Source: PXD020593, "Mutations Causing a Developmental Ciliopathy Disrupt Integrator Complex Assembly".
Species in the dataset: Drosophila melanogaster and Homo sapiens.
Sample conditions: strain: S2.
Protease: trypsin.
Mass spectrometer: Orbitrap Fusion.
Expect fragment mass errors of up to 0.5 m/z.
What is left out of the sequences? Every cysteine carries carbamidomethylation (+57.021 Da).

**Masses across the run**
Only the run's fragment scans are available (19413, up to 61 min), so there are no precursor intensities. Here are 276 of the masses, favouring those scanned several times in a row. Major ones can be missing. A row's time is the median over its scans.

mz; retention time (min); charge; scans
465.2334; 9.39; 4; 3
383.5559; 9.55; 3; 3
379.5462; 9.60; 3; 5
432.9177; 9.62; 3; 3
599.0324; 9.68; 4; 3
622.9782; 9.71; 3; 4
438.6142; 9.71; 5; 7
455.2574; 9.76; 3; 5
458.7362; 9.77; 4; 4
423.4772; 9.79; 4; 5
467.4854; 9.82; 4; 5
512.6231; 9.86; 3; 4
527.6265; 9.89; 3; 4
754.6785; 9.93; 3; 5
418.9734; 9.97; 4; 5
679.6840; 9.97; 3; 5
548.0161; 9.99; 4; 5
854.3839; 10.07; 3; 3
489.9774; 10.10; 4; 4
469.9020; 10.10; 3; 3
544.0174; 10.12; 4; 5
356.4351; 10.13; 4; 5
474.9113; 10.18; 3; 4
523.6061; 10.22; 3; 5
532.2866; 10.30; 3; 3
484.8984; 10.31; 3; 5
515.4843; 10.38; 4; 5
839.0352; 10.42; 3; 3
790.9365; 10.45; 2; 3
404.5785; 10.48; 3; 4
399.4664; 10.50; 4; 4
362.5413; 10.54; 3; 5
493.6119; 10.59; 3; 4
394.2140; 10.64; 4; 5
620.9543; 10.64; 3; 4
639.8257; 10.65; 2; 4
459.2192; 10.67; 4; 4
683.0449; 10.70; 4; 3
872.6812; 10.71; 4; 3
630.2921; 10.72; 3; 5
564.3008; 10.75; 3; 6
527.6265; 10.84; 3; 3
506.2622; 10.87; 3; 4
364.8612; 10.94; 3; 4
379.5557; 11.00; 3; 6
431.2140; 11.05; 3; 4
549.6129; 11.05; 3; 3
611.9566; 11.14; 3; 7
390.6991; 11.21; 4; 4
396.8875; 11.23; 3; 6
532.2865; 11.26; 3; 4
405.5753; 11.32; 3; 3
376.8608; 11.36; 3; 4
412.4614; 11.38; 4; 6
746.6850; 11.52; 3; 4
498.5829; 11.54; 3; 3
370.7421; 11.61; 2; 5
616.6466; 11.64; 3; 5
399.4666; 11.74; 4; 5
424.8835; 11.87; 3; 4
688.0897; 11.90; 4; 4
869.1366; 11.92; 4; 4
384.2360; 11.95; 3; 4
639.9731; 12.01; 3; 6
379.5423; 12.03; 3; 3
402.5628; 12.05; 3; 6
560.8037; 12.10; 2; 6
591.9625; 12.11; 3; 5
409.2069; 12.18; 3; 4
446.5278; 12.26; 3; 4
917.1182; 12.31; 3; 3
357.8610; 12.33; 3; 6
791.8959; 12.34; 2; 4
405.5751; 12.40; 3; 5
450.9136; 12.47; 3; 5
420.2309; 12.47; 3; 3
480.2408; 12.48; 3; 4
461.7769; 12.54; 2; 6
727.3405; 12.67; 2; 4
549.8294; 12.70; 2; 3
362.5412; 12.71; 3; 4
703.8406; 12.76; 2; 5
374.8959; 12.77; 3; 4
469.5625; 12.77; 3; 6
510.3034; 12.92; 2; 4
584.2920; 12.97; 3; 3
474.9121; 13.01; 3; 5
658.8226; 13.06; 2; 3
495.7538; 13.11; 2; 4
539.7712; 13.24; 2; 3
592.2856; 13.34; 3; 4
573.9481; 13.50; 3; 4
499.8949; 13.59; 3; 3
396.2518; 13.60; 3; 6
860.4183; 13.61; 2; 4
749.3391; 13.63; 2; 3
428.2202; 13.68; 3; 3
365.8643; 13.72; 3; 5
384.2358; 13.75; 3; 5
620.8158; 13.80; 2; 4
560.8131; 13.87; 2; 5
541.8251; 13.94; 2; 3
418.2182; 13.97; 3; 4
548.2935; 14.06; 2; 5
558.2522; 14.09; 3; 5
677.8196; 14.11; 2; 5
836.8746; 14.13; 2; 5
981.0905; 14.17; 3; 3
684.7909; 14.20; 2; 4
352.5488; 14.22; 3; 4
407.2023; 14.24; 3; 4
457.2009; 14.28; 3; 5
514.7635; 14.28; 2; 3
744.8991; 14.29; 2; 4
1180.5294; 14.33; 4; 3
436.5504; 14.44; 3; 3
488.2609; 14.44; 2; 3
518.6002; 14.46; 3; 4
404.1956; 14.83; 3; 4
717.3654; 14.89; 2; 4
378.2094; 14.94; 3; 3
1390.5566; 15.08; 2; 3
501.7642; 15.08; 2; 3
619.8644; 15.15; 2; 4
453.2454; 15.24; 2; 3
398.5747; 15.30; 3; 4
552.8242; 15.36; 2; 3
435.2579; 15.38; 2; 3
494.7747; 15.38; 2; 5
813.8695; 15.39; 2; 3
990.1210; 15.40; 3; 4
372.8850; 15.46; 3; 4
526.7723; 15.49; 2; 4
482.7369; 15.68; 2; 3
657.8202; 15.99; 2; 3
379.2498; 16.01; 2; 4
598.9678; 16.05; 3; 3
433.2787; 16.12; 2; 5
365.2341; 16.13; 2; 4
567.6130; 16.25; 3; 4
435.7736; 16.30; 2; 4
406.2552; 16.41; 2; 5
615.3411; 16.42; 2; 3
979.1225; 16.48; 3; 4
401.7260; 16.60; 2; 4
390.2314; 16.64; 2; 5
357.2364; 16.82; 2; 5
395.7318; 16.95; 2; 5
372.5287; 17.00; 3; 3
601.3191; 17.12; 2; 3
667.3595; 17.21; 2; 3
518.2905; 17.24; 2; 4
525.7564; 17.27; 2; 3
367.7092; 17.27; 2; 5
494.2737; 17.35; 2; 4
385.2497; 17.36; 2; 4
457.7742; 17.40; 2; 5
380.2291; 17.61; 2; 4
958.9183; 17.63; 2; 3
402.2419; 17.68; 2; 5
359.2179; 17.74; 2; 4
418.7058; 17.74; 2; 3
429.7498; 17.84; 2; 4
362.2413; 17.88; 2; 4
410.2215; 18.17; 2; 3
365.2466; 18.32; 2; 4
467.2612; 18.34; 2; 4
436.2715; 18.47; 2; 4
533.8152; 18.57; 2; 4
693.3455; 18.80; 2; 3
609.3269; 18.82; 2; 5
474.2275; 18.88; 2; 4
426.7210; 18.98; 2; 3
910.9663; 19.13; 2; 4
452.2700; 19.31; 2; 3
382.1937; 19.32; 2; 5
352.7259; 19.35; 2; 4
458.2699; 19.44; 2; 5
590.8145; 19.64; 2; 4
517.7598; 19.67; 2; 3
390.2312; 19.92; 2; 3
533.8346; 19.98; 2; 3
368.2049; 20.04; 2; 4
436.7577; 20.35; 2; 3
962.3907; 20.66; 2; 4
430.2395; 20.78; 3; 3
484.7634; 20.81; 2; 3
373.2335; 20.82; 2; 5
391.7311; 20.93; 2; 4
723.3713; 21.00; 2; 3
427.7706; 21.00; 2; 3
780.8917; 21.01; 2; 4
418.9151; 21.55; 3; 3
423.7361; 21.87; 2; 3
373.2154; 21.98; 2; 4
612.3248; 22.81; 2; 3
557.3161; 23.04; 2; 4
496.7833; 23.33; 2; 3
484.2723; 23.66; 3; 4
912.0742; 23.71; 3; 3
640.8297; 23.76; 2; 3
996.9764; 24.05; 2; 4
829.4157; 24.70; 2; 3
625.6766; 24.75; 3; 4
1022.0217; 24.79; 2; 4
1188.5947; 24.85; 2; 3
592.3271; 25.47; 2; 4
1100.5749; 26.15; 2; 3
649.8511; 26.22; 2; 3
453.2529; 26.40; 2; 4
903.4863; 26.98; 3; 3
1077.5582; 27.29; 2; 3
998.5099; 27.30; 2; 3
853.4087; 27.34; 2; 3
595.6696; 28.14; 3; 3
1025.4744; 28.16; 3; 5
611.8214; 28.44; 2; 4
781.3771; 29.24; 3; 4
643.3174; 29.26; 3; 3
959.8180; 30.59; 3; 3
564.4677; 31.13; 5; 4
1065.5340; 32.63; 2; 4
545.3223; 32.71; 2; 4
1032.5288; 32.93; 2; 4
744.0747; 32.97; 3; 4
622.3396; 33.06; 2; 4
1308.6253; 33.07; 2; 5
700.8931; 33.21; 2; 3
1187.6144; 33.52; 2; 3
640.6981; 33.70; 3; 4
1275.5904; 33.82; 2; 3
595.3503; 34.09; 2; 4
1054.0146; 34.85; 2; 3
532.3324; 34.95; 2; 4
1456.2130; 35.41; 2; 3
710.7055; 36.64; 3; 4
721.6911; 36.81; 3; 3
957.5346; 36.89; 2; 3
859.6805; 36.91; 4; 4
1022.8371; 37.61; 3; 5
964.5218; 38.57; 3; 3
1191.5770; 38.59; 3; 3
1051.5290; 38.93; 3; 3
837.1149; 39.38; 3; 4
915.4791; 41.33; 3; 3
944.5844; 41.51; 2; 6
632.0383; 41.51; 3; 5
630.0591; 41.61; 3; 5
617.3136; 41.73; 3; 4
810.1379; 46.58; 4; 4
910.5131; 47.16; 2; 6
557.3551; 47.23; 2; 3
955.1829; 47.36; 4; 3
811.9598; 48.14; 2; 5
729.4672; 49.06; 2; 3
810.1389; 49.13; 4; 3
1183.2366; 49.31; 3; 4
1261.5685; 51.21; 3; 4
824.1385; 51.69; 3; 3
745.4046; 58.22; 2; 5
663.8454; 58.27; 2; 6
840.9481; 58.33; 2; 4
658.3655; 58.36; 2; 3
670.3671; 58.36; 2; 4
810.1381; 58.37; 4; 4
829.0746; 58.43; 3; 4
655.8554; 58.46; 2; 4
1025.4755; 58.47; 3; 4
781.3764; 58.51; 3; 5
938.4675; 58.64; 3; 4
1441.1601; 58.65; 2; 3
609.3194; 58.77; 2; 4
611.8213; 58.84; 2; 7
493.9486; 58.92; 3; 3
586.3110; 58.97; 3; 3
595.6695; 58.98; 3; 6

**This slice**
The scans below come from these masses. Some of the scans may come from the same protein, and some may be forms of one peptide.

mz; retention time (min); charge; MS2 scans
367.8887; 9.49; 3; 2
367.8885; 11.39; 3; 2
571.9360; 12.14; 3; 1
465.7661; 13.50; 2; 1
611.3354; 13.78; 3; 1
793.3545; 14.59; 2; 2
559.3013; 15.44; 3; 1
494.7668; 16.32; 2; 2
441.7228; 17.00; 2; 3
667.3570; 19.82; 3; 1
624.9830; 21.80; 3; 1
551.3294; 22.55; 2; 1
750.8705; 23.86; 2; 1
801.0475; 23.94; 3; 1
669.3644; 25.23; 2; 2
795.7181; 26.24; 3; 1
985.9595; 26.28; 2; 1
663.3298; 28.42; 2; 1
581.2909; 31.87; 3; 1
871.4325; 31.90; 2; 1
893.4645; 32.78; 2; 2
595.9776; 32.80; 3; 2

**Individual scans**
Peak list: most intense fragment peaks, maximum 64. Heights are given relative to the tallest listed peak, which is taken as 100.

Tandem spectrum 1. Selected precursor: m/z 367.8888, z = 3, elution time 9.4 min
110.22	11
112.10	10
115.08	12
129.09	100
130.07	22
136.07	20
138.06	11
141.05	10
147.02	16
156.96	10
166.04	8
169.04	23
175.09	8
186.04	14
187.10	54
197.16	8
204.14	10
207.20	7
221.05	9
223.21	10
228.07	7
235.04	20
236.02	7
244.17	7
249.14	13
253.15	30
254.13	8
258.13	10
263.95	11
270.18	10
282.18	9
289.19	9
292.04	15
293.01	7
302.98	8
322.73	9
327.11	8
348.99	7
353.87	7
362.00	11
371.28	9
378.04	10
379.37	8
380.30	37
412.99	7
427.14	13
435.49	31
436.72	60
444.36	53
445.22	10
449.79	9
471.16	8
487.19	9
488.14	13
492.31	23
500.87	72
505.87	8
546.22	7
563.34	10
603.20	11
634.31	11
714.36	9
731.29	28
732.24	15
Best match: TIRPAYRPK, fairly high, 90%; alternatively VIGTLLGSVDK, very low, 5%
Protein: Large ribosomal subunit protein eL32 (RpL32, P04359)
Fragment ions for the first candidate:
y1-H2O 129.09
y8++ 500.87
a2 187.10
y7++ 444.36
y6 731.29
immonium Y 136.07
y1 147.02
y6 13C 732.24
parent-H2O+++ 362.00
y5 634.31
b5++ 270.18
y4 563.34
y4++ 282.18
b3 371.28
b2-H2O 197.16
y2 244.17
y4-NH3 546.22

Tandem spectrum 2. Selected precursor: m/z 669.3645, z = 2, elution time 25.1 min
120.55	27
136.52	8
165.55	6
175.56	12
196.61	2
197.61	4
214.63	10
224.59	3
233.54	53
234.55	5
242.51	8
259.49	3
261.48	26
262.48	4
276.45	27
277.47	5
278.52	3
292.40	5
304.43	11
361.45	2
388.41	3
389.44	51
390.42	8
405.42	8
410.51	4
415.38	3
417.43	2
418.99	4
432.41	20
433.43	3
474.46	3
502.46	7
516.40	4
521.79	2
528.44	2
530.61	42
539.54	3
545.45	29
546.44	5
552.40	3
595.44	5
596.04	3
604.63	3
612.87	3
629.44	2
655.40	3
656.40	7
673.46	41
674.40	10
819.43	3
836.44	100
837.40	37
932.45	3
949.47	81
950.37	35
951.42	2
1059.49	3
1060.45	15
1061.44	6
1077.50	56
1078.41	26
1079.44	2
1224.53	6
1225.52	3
Best match: IFQLYQLQER, high, 99%
Protein: Integrator complex subunit 4 (IntS4, Q9W3E1)
Fragment ions:
y6 836.44
y7 949.47
y8 1077.50
a2 233.54
b3 389.44
y8-H2O++ 530.61
y5 673.46
y6 13C 837.40
y7 13C 950.37
y4 545.45
y8 13C 1078.41
b2 261.48
y3 432.41
y1 175.56
y2 304.43
y5 13C 674.40
immonium Y 136.52
b3 13C 390.42
b4 502.46
y5-NH3 656.40
y4 13C 546.44
y6++ 418.99
y3 13C 433.43
y5-H2O 655.40
y3-NH3 415.38
y8++ 539.54
a4 474.46
y4-NH3 528.44
a3 361.45

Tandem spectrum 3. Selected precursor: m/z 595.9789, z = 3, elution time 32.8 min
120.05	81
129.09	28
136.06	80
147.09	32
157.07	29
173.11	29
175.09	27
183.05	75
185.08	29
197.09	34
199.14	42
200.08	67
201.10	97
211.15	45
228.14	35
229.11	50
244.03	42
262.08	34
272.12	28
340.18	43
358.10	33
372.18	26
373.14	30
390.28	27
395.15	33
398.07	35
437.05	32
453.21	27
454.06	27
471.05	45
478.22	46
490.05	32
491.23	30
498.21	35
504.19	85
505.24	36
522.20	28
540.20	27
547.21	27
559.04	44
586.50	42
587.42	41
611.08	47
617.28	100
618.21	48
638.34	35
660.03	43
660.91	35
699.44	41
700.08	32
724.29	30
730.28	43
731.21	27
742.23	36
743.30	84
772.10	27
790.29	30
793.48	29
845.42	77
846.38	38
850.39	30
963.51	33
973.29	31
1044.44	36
Best match: EVELSALAQDLINQDK, high, 99%
Protein: Cell division cycle protein 27 homolog (Cdc27, Q9VS37)
Fragment ions:
y5 617.28
a2 201.10
y4 504.19
y7 845.42
b2 229.11
y5 13C 618.21
y6 730.28
y7 13C 846.38
y4 13C 505.24
y9 1044.44
y2 262.08
b3 358.10
y1 147.09
b7-H2O 724.29
y1-H2O 129.09
y3 390.28
b5-H2O 540.20
b4-H2O 453.21
y6 13C 731.21
y3-H2O 372.18

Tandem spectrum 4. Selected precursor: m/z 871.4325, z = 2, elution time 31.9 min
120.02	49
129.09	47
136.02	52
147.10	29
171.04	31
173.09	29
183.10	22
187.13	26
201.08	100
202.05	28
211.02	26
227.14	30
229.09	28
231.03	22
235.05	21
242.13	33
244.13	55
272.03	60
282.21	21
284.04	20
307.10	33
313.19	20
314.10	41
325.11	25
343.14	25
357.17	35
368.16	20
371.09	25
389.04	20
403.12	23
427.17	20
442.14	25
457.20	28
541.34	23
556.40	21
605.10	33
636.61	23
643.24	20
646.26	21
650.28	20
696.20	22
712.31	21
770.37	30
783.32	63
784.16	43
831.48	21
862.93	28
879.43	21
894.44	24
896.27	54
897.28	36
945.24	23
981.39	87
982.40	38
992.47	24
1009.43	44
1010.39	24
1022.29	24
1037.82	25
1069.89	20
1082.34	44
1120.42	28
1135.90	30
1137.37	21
Best match: GLAEAYQLLSNFQCK, high, 99%
Protein: Cell division cycle protein 27 homolog (Cdc27, Q9VS37)
Fragment ions:
y6 783.32
y7 896.27
immonium Y 136.02
immonium F 120.02
y1-H2O 129.09
y8 1009.43
y7 13C 897.28
b6 605.10
y2 307.10
b3 242.13
b2 171.04
y1 147.10
b4 371.09
b5 442.14
a4 343.14
y8 13C 1010.39
y8-NH3 992.47
y5 696.20

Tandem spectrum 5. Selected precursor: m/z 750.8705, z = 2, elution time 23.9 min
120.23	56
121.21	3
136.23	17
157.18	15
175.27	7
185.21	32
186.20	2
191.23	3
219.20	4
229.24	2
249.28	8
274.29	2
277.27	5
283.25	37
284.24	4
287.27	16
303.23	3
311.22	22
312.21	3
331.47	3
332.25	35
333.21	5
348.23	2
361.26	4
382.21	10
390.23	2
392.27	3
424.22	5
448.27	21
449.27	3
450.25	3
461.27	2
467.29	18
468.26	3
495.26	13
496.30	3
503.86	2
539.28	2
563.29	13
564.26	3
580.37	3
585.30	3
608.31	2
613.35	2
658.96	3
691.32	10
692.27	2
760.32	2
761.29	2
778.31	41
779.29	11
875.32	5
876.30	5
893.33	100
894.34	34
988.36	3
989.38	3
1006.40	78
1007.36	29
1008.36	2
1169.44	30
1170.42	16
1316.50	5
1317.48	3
Best match: LAFYIDSQDSSVR, high, 99%
Protein: Integrator complex subunit 4 (IntS4, Q9W3E1)
Fragment ions:
y8 893.33
y9 1006.40
immonium F 120.23
y7 778.31
b3 332.25
y8 13C 894.34
b2 185.21
y10 1169.44
y9 13C 1007.36
y4 448.27
a4 467.29
immonium Y 136.23
y10 13C 1170.42
a2 or y1-H2O 157.18
b4 495.26
y5 563.29
y7 13C 779.29
y6 691.32
y1 175.27
y11 1316.50
y8-NH3 876.30
y8-H2O 875.32
y3 361.26
y9-H2O 988.36
a5 580.37
y4 13C 449.27
y11 13C 1317.48
b4 13C 496.30
y5 13C 564.26
y11++ 658.96
y10++ 585.30
y9++ 503.86
y6 13C 692.27
y2 274.29
b5 608.31
y7-NH3 761.29
y7-H2O 760.32

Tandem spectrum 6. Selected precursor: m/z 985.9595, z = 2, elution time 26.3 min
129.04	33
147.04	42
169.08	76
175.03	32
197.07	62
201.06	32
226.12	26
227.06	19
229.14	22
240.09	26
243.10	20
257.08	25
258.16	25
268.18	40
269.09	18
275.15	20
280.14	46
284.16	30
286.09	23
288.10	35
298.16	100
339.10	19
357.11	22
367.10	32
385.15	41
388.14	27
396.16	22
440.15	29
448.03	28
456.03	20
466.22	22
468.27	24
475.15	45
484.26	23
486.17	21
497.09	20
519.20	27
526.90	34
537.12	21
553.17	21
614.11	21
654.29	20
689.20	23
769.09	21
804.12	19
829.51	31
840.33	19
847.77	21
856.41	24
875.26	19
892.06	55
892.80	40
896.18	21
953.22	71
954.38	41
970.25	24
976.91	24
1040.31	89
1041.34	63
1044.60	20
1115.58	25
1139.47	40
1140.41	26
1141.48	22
Best match: TSPVTWCVSGNCFSLQK, high, 99%
Protein: Cell division cycle protein 27 homolog (Cdc27, Q9VS37)
Fragment ions:
y9 1040.31
y8 953.22
y9 13C 1041.34
y15++ 892.06
y4 475.15
y1 147.04
b4 385.15
y8 13C 954.38
y10 1139.47
y1-H2O 129.04
b4-H2O 367.10
y3 388.14
y10 13C 1140.41
y2-H2O 257.08
y8-H2O++ or b5-H2O 468.27
parent-H2O++ 976.91
b3 286.09
a4 357.11
b5 486.17
y2 275.15
b6-H2O 654.29

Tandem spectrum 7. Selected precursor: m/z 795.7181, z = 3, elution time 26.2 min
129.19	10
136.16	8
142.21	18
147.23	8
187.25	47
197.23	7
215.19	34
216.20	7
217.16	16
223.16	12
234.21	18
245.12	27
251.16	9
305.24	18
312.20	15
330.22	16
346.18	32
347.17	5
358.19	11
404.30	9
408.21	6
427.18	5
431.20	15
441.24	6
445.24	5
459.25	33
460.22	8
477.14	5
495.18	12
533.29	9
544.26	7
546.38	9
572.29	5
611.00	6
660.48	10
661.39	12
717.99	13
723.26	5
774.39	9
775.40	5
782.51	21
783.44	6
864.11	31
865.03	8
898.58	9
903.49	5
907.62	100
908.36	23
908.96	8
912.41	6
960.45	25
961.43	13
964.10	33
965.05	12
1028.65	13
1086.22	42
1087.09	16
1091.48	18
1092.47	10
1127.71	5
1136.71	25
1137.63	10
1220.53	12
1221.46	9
Best match: ITDEISYEDVEMGELKEVASK, high, 99%
Protein: Integrator complex subunit 4 (IntS4, Q9W3E1)
Fragment ions:
y16++ 907.62
a2 187.25
y19++ 1086.22
b2 215.19
b4 459.25
y17++ 964.10
y15++ 864.11
y20++ 1136.71
y9 960.45
y14++ 782.51
y3 305.24
y10 1091.48
y2 234.21
b3 330.22
y2-NH3 217.16
b3-H2O 312.20
y13++ 717.99
y9 13C 961.43
y18++ 1028.65
y6 661.39
y11 1220.53
y10 13C 1092.47
y12++ 660.48
y1-H2O 129.19
y7 774.39
y10++ 546.38
y11 13C 1221.46
y4 404.30
y5 533.29
y16-H2O++ 898.58
immonium Y 136.16
y1 147.23
b4 13C 460.22
a5 544.26
b2-H2O 197.23
y11++ 611.00
b4-H2O 441.24
y20-H2O++ 1127.71
b5 572.29
y8 903.49
y7 13C 775.40

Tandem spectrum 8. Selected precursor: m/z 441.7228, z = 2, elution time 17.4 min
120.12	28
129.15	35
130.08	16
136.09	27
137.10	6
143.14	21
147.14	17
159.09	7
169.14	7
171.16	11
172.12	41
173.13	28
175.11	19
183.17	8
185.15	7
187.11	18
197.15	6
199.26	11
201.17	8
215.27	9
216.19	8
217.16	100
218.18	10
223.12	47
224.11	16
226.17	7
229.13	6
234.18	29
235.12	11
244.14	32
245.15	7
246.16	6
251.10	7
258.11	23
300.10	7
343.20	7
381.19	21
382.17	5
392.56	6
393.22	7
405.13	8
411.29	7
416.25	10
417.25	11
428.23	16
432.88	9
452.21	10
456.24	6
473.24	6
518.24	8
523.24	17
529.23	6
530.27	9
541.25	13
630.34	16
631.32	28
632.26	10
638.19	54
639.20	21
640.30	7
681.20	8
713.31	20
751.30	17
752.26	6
Best match: MIDAAFSK, high, 99%
Protein: Integrator complex subunit 4 (IntS4, Q9W3E1)
Fragment ions:
a2 217.16
y6 638.19
y1-H2O 129.15
y2 234.18
immonium F 120.12
b6-H2O 631.32
y3 381.19
y6 13C 639.20
y1 147.14
y5 523.24
y7 751.30
y4 452.21
b6-H2O 13C 632.26
parent-H2O++ 432.88
y7 13C 752.26
y3 13C 382.17

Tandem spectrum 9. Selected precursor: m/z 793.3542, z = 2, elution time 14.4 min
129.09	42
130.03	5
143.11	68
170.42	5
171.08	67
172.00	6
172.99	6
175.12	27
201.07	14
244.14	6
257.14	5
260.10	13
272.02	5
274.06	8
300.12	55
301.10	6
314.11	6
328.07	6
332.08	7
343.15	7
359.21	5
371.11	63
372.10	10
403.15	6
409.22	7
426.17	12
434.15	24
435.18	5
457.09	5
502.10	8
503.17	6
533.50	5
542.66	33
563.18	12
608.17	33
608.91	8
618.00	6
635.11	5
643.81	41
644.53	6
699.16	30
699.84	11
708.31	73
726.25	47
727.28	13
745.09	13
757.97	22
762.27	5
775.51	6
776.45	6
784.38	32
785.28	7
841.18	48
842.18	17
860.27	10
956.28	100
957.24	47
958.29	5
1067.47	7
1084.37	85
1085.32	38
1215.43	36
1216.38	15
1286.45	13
Best match: AVEAMKDDYECVR, high, 99%
Protein: Integrator complex subunit 4 (IntS4, Q9W3E1)
Fragment ions:
y7 956.28
y8 1084.37
y11++ 708.31
a2 143.11
b2 171.08
b4 371.11
b3 300.12
y6 841.18
y5 726.25
y7 13C 957.24
y10++ 643.81
y8 13C 1085.32
y9 1215.43
y8++ 542.66
y9++ 608.17
parent-H2O++ 784.38
y11-H2O++ 699.16
y1 175.12
y3 434.15
y12++ 757.97
y6 13C 842.18
y9 13C 1216.38
y10 1286.45
y4 563.18
b4 13C 372.10
b8 860.27
b5 502.10
y2 274.06
a4 343.15
y8-NH3 1067.47
y3 13C 435.18
y2-NH3 257.14
a3 272.02

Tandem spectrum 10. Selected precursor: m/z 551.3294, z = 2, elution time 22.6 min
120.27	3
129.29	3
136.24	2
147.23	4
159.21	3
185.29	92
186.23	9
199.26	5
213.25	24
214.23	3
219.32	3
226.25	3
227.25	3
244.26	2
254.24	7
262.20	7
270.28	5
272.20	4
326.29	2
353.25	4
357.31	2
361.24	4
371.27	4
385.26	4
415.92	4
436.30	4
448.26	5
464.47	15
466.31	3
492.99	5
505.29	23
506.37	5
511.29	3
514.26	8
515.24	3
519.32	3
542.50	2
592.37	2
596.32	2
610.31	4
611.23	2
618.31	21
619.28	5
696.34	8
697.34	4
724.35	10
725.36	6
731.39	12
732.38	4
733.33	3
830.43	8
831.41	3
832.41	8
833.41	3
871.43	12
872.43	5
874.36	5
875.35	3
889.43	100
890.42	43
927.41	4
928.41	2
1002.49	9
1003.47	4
Best match: VIGTLLGSVDK, high, 99%
Protein: Eukaryotic translation initiation factor 3 subunit F-1 (eIF3f1, Q9VN50)
Fragment ions:
y9 889.43
a2 185.29
y9 13C 890.42
b2 213.25
y5 505.29
y6 618.31
y7 731.39
y9-H2O 871.43
y10 1002.49
y8 832.41
y2 262.20
y4 448.26
y5 13C 506.37
y6 13C 619.28
b3 270.28
y7 13C 732.38
b4 371.27
y3 361.24
y10 13C 1003.47
y1 147.23
b4-H2O 353.25
y8 13C 833.41
b5-H2O 466.31

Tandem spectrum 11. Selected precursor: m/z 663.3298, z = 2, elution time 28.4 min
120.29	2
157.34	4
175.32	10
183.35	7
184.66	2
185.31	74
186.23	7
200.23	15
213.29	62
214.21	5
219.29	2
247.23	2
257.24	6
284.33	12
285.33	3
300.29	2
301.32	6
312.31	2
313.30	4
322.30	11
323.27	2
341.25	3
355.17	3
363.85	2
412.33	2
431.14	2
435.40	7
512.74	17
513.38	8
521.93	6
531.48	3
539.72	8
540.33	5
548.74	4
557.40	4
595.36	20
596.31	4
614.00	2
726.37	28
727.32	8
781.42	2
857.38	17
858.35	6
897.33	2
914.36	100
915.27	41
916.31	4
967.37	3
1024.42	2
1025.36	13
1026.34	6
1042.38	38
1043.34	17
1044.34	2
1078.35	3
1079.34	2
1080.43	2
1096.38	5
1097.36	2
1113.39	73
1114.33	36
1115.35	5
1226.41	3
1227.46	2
Best match: VLAQGMMCLFR, high, 99%
Protein: Integrator complex subunit 4 (IntS4, Q9W3E1)
Fragment ions:
y7 914.36
a2 185.31
y9 1113.39
b2 213.29
y7 13C 915.27
y8 1042.38
y9 13C 1114.33
y5 726.37
y4 595.36
y8 13C 1043.34
y6 857.38
y8-NH3 1025.36
b3 284.33
y2 322.30
y1 175.32
y5 13C 727.32
y3 435.40
y6 13C 858.35
y8++ 521.93
y8-NH3 13C 1026.34
y4 13C 596.31
y9++ 557.40
y5++ 363.85
b4 412.33

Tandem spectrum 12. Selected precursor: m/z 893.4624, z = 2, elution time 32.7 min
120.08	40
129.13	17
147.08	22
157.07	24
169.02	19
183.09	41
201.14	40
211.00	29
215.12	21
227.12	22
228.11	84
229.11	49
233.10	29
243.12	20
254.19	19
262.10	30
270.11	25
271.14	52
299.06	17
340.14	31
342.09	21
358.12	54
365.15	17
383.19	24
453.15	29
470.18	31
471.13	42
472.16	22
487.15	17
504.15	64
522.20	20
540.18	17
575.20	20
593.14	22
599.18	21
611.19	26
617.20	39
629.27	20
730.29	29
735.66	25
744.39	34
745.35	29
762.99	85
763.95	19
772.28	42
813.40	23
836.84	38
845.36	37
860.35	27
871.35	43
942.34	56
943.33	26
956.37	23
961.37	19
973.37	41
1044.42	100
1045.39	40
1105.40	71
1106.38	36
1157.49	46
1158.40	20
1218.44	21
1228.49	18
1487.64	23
The same neutral mass as scan 3, in a different charge state and at about the same time. Shared peaks include that scan's b3, y1, y2, y4, y5, y6, y7 and y9.
Best match: EVELSALAQDLINQDK, high, 99%
Protein: Cell division cycle protein 27 homolog (Cdc27, Q9VS37)
Fragment ions:
y9 1044.42
y4 504.15
b3 358.12
y10 1157.49
b4 471.13
y8 973.37
y9 13C 1045.39
a2 201.14
y5 617.20
y7 845.36
b3-H2O 340.14
y2 262.10
b2-H2O 211.00
b4-H2O 453.15
y6 730.29
b6-H2O 611.19
b8 813.40
y8-NH3 956.37
y1 147.08
y5-H2O 599.18
b6 629.27
y10 13C 1158.40
y11 1228.49
b5-H2O 540.18
y4-NH3 or y8++ 487.15

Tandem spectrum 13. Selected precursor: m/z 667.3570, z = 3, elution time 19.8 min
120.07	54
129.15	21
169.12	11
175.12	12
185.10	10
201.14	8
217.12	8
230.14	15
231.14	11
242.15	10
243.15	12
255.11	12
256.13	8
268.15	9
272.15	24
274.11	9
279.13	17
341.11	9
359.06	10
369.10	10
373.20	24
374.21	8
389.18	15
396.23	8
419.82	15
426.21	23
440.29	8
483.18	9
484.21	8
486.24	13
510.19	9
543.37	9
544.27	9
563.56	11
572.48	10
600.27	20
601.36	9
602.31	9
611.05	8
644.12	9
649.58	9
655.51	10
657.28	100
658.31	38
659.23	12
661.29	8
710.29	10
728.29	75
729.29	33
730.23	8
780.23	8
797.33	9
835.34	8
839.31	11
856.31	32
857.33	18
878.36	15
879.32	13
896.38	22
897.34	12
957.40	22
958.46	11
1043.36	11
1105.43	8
Best match: EGSLNKPAVFTQAGNITPR, high, 99%
Protein: Cell division cycle protein 27 homolog (Cdc27, Q9VS37)
Fragment ions:
y6 657.28
y7 728.29
immonium F 120.07
y6 13C 658.31
y7 13C 729.29
y8 856.31
y3 373.20
y2 272.15
b9 896.38
y9 957.40
y5 600.27
y8 13C 857.33
b9-H2O 878.36
y4 486.24
y2-NH3 255.11
b9 13C 897.34
y1 175.12
y9 13C 958.46
y7-H2O 710.29
b4-H2O 369.10
y5 13C 601.36
b8 797.33
b5-H2O 483.18
b3 274.11
y3 13C 374.21
parent-H2O+++ 661.29
b8-NH3 780.23

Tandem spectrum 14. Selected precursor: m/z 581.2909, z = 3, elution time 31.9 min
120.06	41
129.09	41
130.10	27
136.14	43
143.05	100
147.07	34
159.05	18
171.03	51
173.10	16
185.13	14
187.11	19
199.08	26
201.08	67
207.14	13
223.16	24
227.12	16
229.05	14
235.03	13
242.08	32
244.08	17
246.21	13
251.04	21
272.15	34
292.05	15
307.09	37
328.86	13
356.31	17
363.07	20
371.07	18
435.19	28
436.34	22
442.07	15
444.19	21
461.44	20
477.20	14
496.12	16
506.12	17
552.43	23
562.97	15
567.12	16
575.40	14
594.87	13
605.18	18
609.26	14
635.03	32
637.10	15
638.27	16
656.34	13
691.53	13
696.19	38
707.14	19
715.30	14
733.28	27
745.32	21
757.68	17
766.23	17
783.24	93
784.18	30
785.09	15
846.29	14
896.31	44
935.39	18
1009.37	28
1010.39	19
The same neutral mass as scan 4, at another charge and at about the same time. The peaks in common include that scan's b5, b6, y1, y2, y5, y6, y7 and y8.
Best match: GLAEAYQLLSNFQCK, high, 99%
Protein: Cell division cycle protein 27 homolog (Cdc27, Q9VS37)
Fragment ions:
a2 143.05
y6 783.24
b2 171.03
y7 896.31
immonium Y 136.14
immonium F 120.06
y1-H2O 129.09
y5 696.19
y2 307.09
y1 147.07
b3 242.08
y6 13C 784.18
y8 1009.37
y3 435.19
b7 733.28
y8 13C 1010.39
b6 605.18
b4 371.07
y6-NH3 766.23
b5 442.07
b8 846.29
parent-H2O+++ 575.40
b7-H2O 715.30

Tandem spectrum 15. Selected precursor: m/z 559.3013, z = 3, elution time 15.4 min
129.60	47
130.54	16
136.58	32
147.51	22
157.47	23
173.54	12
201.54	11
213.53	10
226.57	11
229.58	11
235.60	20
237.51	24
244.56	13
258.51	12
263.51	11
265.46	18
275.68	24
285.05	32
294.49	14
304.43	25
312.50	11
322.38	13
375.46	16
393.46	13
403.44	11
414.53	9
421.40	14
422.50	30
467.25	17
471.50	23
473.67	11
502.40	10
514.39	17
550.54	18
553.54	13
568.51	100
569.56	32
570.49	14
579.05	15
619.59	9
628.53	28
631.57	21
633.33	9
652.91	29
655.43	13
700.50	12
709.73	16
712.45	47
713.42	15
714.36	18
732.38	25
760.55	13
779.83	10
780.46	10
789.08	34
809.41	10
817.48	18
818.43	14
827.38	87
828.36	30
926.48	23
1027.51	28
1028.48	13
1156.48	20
Best match: VGTYVETVDGSPPVKK, high, 99%
Protein: Integrator complex subunit 4 (IntS4, Q9W3E1)
Fragment ions:
y5 568.51
y8 827.38
y7 712.45
y15++ 789.08
y5++ 285.05
y5 13C 569.56
y8 13C 828.36
y10 1027.51
y12++ 628.53
b7-H2O 732.38
y9 926.48
y4 471.50
y10++ 514.39
y11++ 579.05
y7 13C 713.42
b4 421.40
y6 655.43
y14++ 760.55
parent-H2O+++ 553.54
y10 13C 1028.48
b5-H2O or b10-H2O++ 502.40
y8++ 414.53

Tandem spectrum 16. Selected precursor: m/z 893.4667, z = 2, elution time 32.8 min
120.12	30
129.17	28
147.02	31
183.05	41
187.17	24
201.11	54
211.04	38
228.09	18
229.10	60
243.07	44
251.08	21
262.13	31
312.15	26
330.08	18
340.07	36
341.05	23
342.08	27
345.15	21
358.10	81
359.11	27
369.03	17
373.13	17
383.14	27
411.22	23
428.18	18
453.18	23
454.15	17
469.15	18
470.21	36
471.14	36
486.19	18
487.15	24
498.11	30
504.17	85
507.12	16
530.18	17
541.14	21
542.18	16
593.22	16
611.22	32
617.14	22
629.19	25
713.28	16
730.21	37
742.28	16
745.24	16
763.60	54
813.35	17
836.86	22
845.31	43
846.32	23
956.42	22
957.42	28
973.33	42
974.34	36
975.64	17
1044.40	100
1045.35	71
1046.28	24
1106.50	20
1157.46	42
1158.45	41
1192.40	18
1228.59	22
Same neutral mass as scan 3, in a different charge state and at about the same time. Recurring here: that scan's b3, y1, y2, y4, y5, y6, y7 and y9.
Best match: EVELSALAQDLINQDK, high, 99%
Protein: Cell division cycle protein 27 homolog (Cdc27, Q9VS37)
Fragment ions:
y9 1044.40
y4 504.17
b3 358.10
y9 13C 1045.35
b2 229.10
a2 201.11
y7 845.31
y10 1157.46
y8 973.33
b2-H2O 211.04
y6 730.21
b3-H2O 340.07
b6-H2O 611.22
y2 262.13
y1 147.02
b3 13C 359.11
b6 629.19
y4-NH3 or y8++ 487.15
b4-H2O 453.18
y7 13C 846.32
y5 617.14
y11 1228.59
a3 330.08
y4-H2O 486.19
b8 813.35
a5 530.18
y3-NH3 373.13
b7 742.28
y6-NH3 713.28

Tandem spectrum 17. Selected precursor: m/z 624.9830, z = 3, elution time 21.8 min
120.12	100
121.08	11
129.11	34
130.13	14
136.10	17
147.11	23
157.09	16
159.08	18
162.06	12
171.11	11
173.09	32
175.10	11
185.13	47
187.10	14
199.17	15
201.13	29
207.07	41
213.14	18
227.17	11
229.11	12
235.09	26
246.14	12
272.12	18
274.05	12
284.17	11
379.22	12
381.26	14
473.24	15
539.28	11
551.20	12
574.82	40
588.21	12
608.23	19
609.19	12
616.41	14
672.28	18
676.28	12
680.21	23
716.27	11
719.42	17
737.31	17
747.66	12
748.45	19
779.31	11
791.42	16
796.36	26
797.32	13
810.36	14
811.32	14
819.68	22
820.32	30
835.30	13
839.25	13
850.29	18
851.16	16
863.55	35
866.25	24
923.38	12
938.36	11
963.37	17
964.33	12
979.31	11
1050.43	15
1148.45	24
Best match: KYAEAESALISTGFADAK via the M+1 peak, low, 60%; alternatively other, low, 40%
Protein: Cell division cycle protein 27 homolog (Cdc27, Q9VS37), if the peptide is right
Fragment ions:
immonium F 120.12
b17++ 863.55
y1-H2O 129.11
y2-NH3 201.13
y8 796.36
y1 147.11
y6 608.23
b8 850.29
immonium Y 136.10
b9 963.37
b9-H2O++ 473.24
y8 13C 797.32
y5 551.20
b9 13C 964.33
b2-H2O 274.05
b7 779.31

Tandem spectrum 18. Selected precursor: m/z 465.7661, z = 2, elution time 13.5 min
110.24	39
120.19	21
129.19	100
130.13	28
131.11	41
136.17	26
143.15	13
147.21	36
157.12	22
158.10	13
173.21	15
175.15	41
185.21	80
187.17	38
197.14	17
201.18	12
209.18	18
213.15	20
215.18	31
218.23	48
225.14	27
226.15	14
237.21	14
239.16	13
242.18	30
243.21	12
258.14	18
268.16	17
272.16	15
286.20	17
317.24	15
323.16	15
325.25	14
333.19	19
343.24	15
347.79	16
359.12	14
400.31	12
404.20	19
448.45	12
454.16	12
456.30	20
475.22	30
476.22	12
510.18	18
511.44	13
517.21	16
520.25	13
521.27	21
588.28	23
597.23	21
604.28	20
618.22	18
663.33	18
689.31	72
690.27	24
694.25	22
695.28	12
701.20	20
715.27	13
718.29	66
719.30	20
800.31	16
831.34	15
Best match: LQTLAADAK, high, 99%
Protein: Integrator complex subunit 4 (IntS4, Q9W3E1)
Fragment ions:
y1-H2O 129.19
y7 689.31
y2 218.23
y1 147.21
b2 242.18
y5 475.22
b2-NH3 225.14
y7 13C 690.27
y6 588.28
b4 456.30
y4 404.20
y3 333.19
b3 343.24
b3-H2O 325.25
y5 13C 476.22

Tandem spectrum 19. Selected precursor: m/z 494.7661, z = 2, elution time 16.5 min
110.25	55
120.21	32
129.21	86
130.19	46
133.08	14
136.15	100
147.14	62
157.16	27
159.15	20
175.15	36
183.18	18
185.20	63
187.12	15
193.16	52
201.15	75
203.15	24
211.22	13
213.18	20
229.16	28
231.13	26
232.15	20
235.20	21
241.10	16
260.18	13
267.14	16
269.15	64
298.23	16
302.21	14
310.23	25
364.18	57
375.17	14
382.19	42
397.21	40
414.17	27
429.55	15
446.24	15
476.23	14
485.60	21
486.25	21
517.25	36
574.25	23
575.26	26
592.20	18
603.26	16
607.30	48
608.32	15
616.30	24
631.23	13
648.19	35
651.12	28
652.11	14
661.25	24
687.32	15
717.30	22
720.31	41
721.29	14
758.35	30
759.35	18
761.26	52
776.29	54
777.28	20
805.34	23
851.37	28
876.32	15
Best match: HMLPISYK, high, 99%
Protein: Integrator complex subunit 4 (IntS4, Q9W3E1)
Fragment ions:
immonium Y 136.15
b2 269.15
y1 147.14
b3-H2O 364.18
y5 607.30
b3 382.19
y6 720.31
y3 397.21
y7 851.37
y2 310.23
b6-H2O 661.25
b5-H2O 574.25
b5 592.20
a2 241.10
y5 13C 608.32
y6 13C 721.29

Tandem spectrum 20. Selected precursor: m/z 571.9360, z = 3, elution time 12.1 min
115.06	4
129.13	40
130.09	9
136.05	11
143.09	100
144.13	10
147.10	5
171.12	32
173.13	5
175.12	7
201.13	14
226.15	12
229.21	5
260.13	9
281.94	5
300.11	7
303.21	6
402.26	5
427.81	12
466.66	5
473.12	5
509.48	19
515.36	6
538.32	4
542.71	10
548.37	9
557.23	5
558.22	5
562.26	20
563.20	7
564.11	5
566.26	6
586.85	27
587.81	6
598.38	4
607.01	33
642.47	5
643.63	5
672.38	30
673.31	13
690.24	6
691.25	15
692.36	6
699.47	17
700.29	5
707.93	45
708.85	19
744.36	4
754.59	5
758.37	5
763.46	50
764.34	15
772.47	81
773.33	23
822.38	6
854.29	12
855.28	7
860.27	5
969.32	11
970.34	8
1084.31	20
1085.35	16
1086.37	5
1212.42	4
Compared with scan 9, this peptide measures about 128.09 Da heavier. The peaks in common include scan 9's b2, b3 and b8. Shifted by that mass: scan 9's y1 to 303.21 (y2 here), y2 to 402.26 (y3 here), y3 to 562.26 (y4 here), y4 to 691.25 (y5 here), y5 to 854.29 (y6 here).
Best match: AVEAMKDDYECVRK, high, 99%
Protein: Integrator complex subunit 4 (IntS4, Q9W3E1)
Fragment ions:
a2 143.09
y12++ 772.47
y12-H2O++ 763.46
y11++ 707.93
y1-H2O 129.13
y9++ 607.01
b2 171.12
y10++ 672.38
y8 1084.31
y4 562.26
y8 13C 1085.35
y5 691.25
y6 854.29
y6++ 427.81
immonium Y 136.05
y7 969.32
y8++ 542.71
y13+++ 548.37
y7 13C 970.34
y4 13C 563.20
b3 300.11
y6 13C 855.28
y2 303.21
y5 13C 692.36
b8 860.27
y1 147.10
y3 402.26
y9 1212.42

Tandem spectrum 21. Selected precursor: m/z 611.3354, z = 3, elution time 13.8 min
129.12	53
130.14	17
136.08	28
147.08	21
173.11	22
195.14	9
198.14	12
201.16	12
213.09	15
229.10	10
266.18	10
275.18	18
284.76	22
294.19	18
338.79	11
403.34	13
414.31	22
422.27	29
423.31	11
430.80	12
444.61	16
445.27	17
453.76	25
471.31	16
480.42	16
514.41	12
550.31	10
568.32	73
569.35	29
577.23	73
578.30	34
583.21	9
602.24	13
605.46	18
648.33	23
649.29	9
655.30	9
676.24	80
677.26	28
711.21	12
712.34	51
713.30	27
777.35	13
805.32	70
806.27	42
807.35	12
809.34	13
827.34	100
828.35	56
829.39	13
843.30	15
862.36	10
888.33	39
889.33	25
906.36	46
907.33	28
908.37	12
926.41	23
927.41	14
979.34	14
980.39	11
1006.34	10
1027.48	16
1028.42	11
Against scan 15, the neutral mass is about 156.10 Da heavier. Shared peaks include scan 15's y5++, y6, y7, y8, y8++, y9, y10 and y10++. Shifted by that mass: that scan's b4 to 577.23 (b5 here).
Best match: RVGTYVETVDGSPPVKK, high, 99%
Protein: Integrator complex subunit 4 (IntS4, Q9W3E1)
Fragment ions:
y8 827.34
b6 676.24
b5 577.23
y5 568.32
b7 805.32
y8 13C 828.35
y7 712.34
b8 906.36
b7 13C 806.27
b8-H2O 888.33
b5 13C 578.30
y5 13C 569.35
b6 13C 677.26
b8 13C 907.33
immonium Y 136.08
y7 13C 713.30
b8-H2O 13C 889.33
b8++ 453.76
y9 926.41
a6 648.33
y5++ 284.76
y8++ 414.31
y1 147.08
parent-H2O+++ 605.46
y2 275.18
b8-H2O++ 444.61
y4 471.31
y10 1027.48
b16++ 843.30
y9 13C 927.41
b7++ 403.34
a7 777.35
y10++ 514.41
y10 13C 1028.42
b6++ 338.79
y5-H2O 550.31
y6 655.30

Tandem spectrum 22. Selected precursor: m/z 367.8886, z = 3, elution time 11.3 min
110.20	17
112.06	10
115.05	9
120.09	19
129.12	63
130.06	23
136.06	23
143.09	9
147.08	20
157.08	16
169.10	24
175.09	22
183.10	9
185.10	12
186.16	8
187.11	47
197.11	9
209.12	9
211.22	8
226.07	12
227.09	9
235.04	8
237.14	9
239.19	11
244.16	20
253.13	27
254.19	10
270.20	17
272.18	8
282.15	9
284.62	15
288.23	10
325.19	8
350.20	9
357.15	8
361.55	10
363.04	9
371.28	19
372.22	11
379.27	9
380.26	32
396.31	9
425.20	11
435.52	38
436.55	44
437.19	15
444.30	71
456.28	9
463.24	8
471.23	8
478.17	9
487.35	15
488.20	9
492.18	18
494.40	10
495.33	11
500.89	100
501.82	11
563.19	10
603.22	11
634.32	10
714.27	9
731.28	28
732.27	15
The same precursor as scan 1, but 2 min later. Shared peaks include scan 1's y1, y2, y4, y4++, y5, y6, y7++ and y8++.
Best match: TIRPAYRPK, fairly high, 90%; alternatively VIGTLLGSVDK, very low, 5%
Protein: Large ribosomal subunit protein eL32 (RpL32, P04359)
Fragment ions for the first candidate:
y8++ 500.89
y7++ 444.30
y1-H2O 129.12
a2 187.11
y6 731.28
immonium Y 136.06
y1 147.08
y2 244.16
b3 371.28
b5++ 270.20
y6 13C 732.27
y4 563.19
y5 634.32
b8++ 478.17
b2-H2O 197.11
y4++ 282.15
y6-H2O++ 357.15

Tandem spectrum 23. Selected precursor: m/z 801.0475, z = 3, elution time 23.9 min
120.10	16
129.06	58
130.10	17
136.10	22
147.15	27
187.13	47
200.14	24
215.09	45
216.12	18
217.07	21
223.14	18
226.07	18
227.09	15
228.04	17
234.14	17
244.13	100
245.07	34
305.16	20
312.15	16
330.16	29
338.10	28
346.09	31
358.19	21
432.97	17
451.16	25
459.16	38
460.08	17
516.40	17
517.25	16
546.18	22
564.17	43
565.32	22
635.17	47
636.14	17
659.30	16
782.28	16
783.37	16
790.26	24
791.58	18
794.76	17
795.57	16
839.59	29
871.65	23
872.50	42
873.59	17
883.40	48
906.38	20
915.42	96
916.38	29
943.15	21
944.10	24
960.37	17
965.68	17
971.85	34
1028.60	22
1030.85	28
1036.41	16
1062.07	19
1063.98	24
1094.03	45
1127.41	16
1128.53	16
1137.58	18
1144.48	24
Against scan 7, this peptide measures about 15.99 Da heavier. Shared peaks include scan 7's b2, b3, b4, y1, y2, y3 and y9. Shifted by that mass, divided by the ion's charge: that scan's y14++ to 790.26, y16++ to 915.42, y17++ to 971.85, y18++ to 1036.41, y19++ to 1094.03.
Best match: ITDEISYEDVEM[Oxidation]GELKEVASK, high, 99%
Protein: Integrator complex subunit 4 (IntS4, Q9W3E1)
Fragment ions:
y16++ 915.42
y1-H2O 129.06
a2 187.13
y19++ 1094.03
b2 215.09
b4 459.16
y17++ 971.85
b3 330.16
y1 147.15
y20++ 1144.48
y14++ 790.26
immonium Y 136.10
y2-NH3 217.07
y3 305.16
y9 960.37
y2 234.14
b6 659.30
y18++ 1036.41
b3-H2O 312.15

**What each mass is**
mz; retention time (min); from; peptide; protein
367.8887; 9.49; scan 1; TIRPAYRPK; RpL32
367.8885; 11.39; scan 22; TIRPAYRPK; RpL32
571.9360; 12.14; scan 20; AVEAMKDDYECVRK; IntS4
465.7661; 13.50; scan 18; LQTLAADAK; IntS4
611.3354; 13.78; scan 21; RVGTYVETVDGSPPVKK; IntS4
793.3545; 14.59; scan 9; AVEAMKDDYECVR; IntS4
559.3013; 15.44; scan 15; VGTYVETVDGSPPVKK; IntS4
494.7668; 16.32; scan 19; HMLPISYK; IntS4
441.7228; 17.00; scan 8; MIDAAFSK; IntS4
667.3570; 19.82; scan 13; EGSLNKPAVFTQAGNITPR; Cdc27
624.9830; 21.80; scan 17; KYAEAESALISTGFADAK via the M+1 peak (uncertain); Cdc27, if the peptide is right
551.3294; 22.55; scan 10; VIGTLLGSVDK; eIF3f1
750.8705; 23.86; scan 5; LAFYIDSQDSSVR; IntS4
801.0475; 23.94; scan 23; ITDEISYEDVEM[Oxidation]GELKEVASK; IntS4
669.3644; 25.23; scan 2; IFQLYQLQER; IntS4
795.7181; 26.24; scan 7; ITDEISYEDVEMGELKEVASK; IntS4
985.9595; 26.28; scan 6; TSPVTWCVSGNCFSLQK; Cdc27
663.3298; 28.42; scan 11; VLAQGMMCLFR; IntS4
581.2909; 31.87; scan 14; GLAEAYQLLSNFQCK; Cdc27
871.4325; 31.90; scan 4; GLAEAYQLLSNFQCK; Cdc27
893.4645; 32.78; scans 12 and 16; EVELSALAQDLINQDK; Cdc27
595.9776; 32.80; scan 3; EVELSALAQDLINQDK; Cdc27

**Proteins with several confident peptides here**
- Scans 2, 5, 7, 8, 9, 11, 15, 18, 19, 20, 21 and 23: 11 peptides of Integrator complex subunit 4 (IntS4, Q9W3E1). These scans cover residues 8-24, 27-35, 114-144, 190-200, 207-214, 257-269, 294-307 and 336-343 of its 1022 residues.
- Scans 3, 4, 6, 12, 13, 14 and 16: 4 peptides of Cell division cycle protein 27 homolog (Cdc27, Q9VS37). These scans cover residues 383-401, 545-559 and 627-659 of its 900 residues. Scan 17 may belong here too.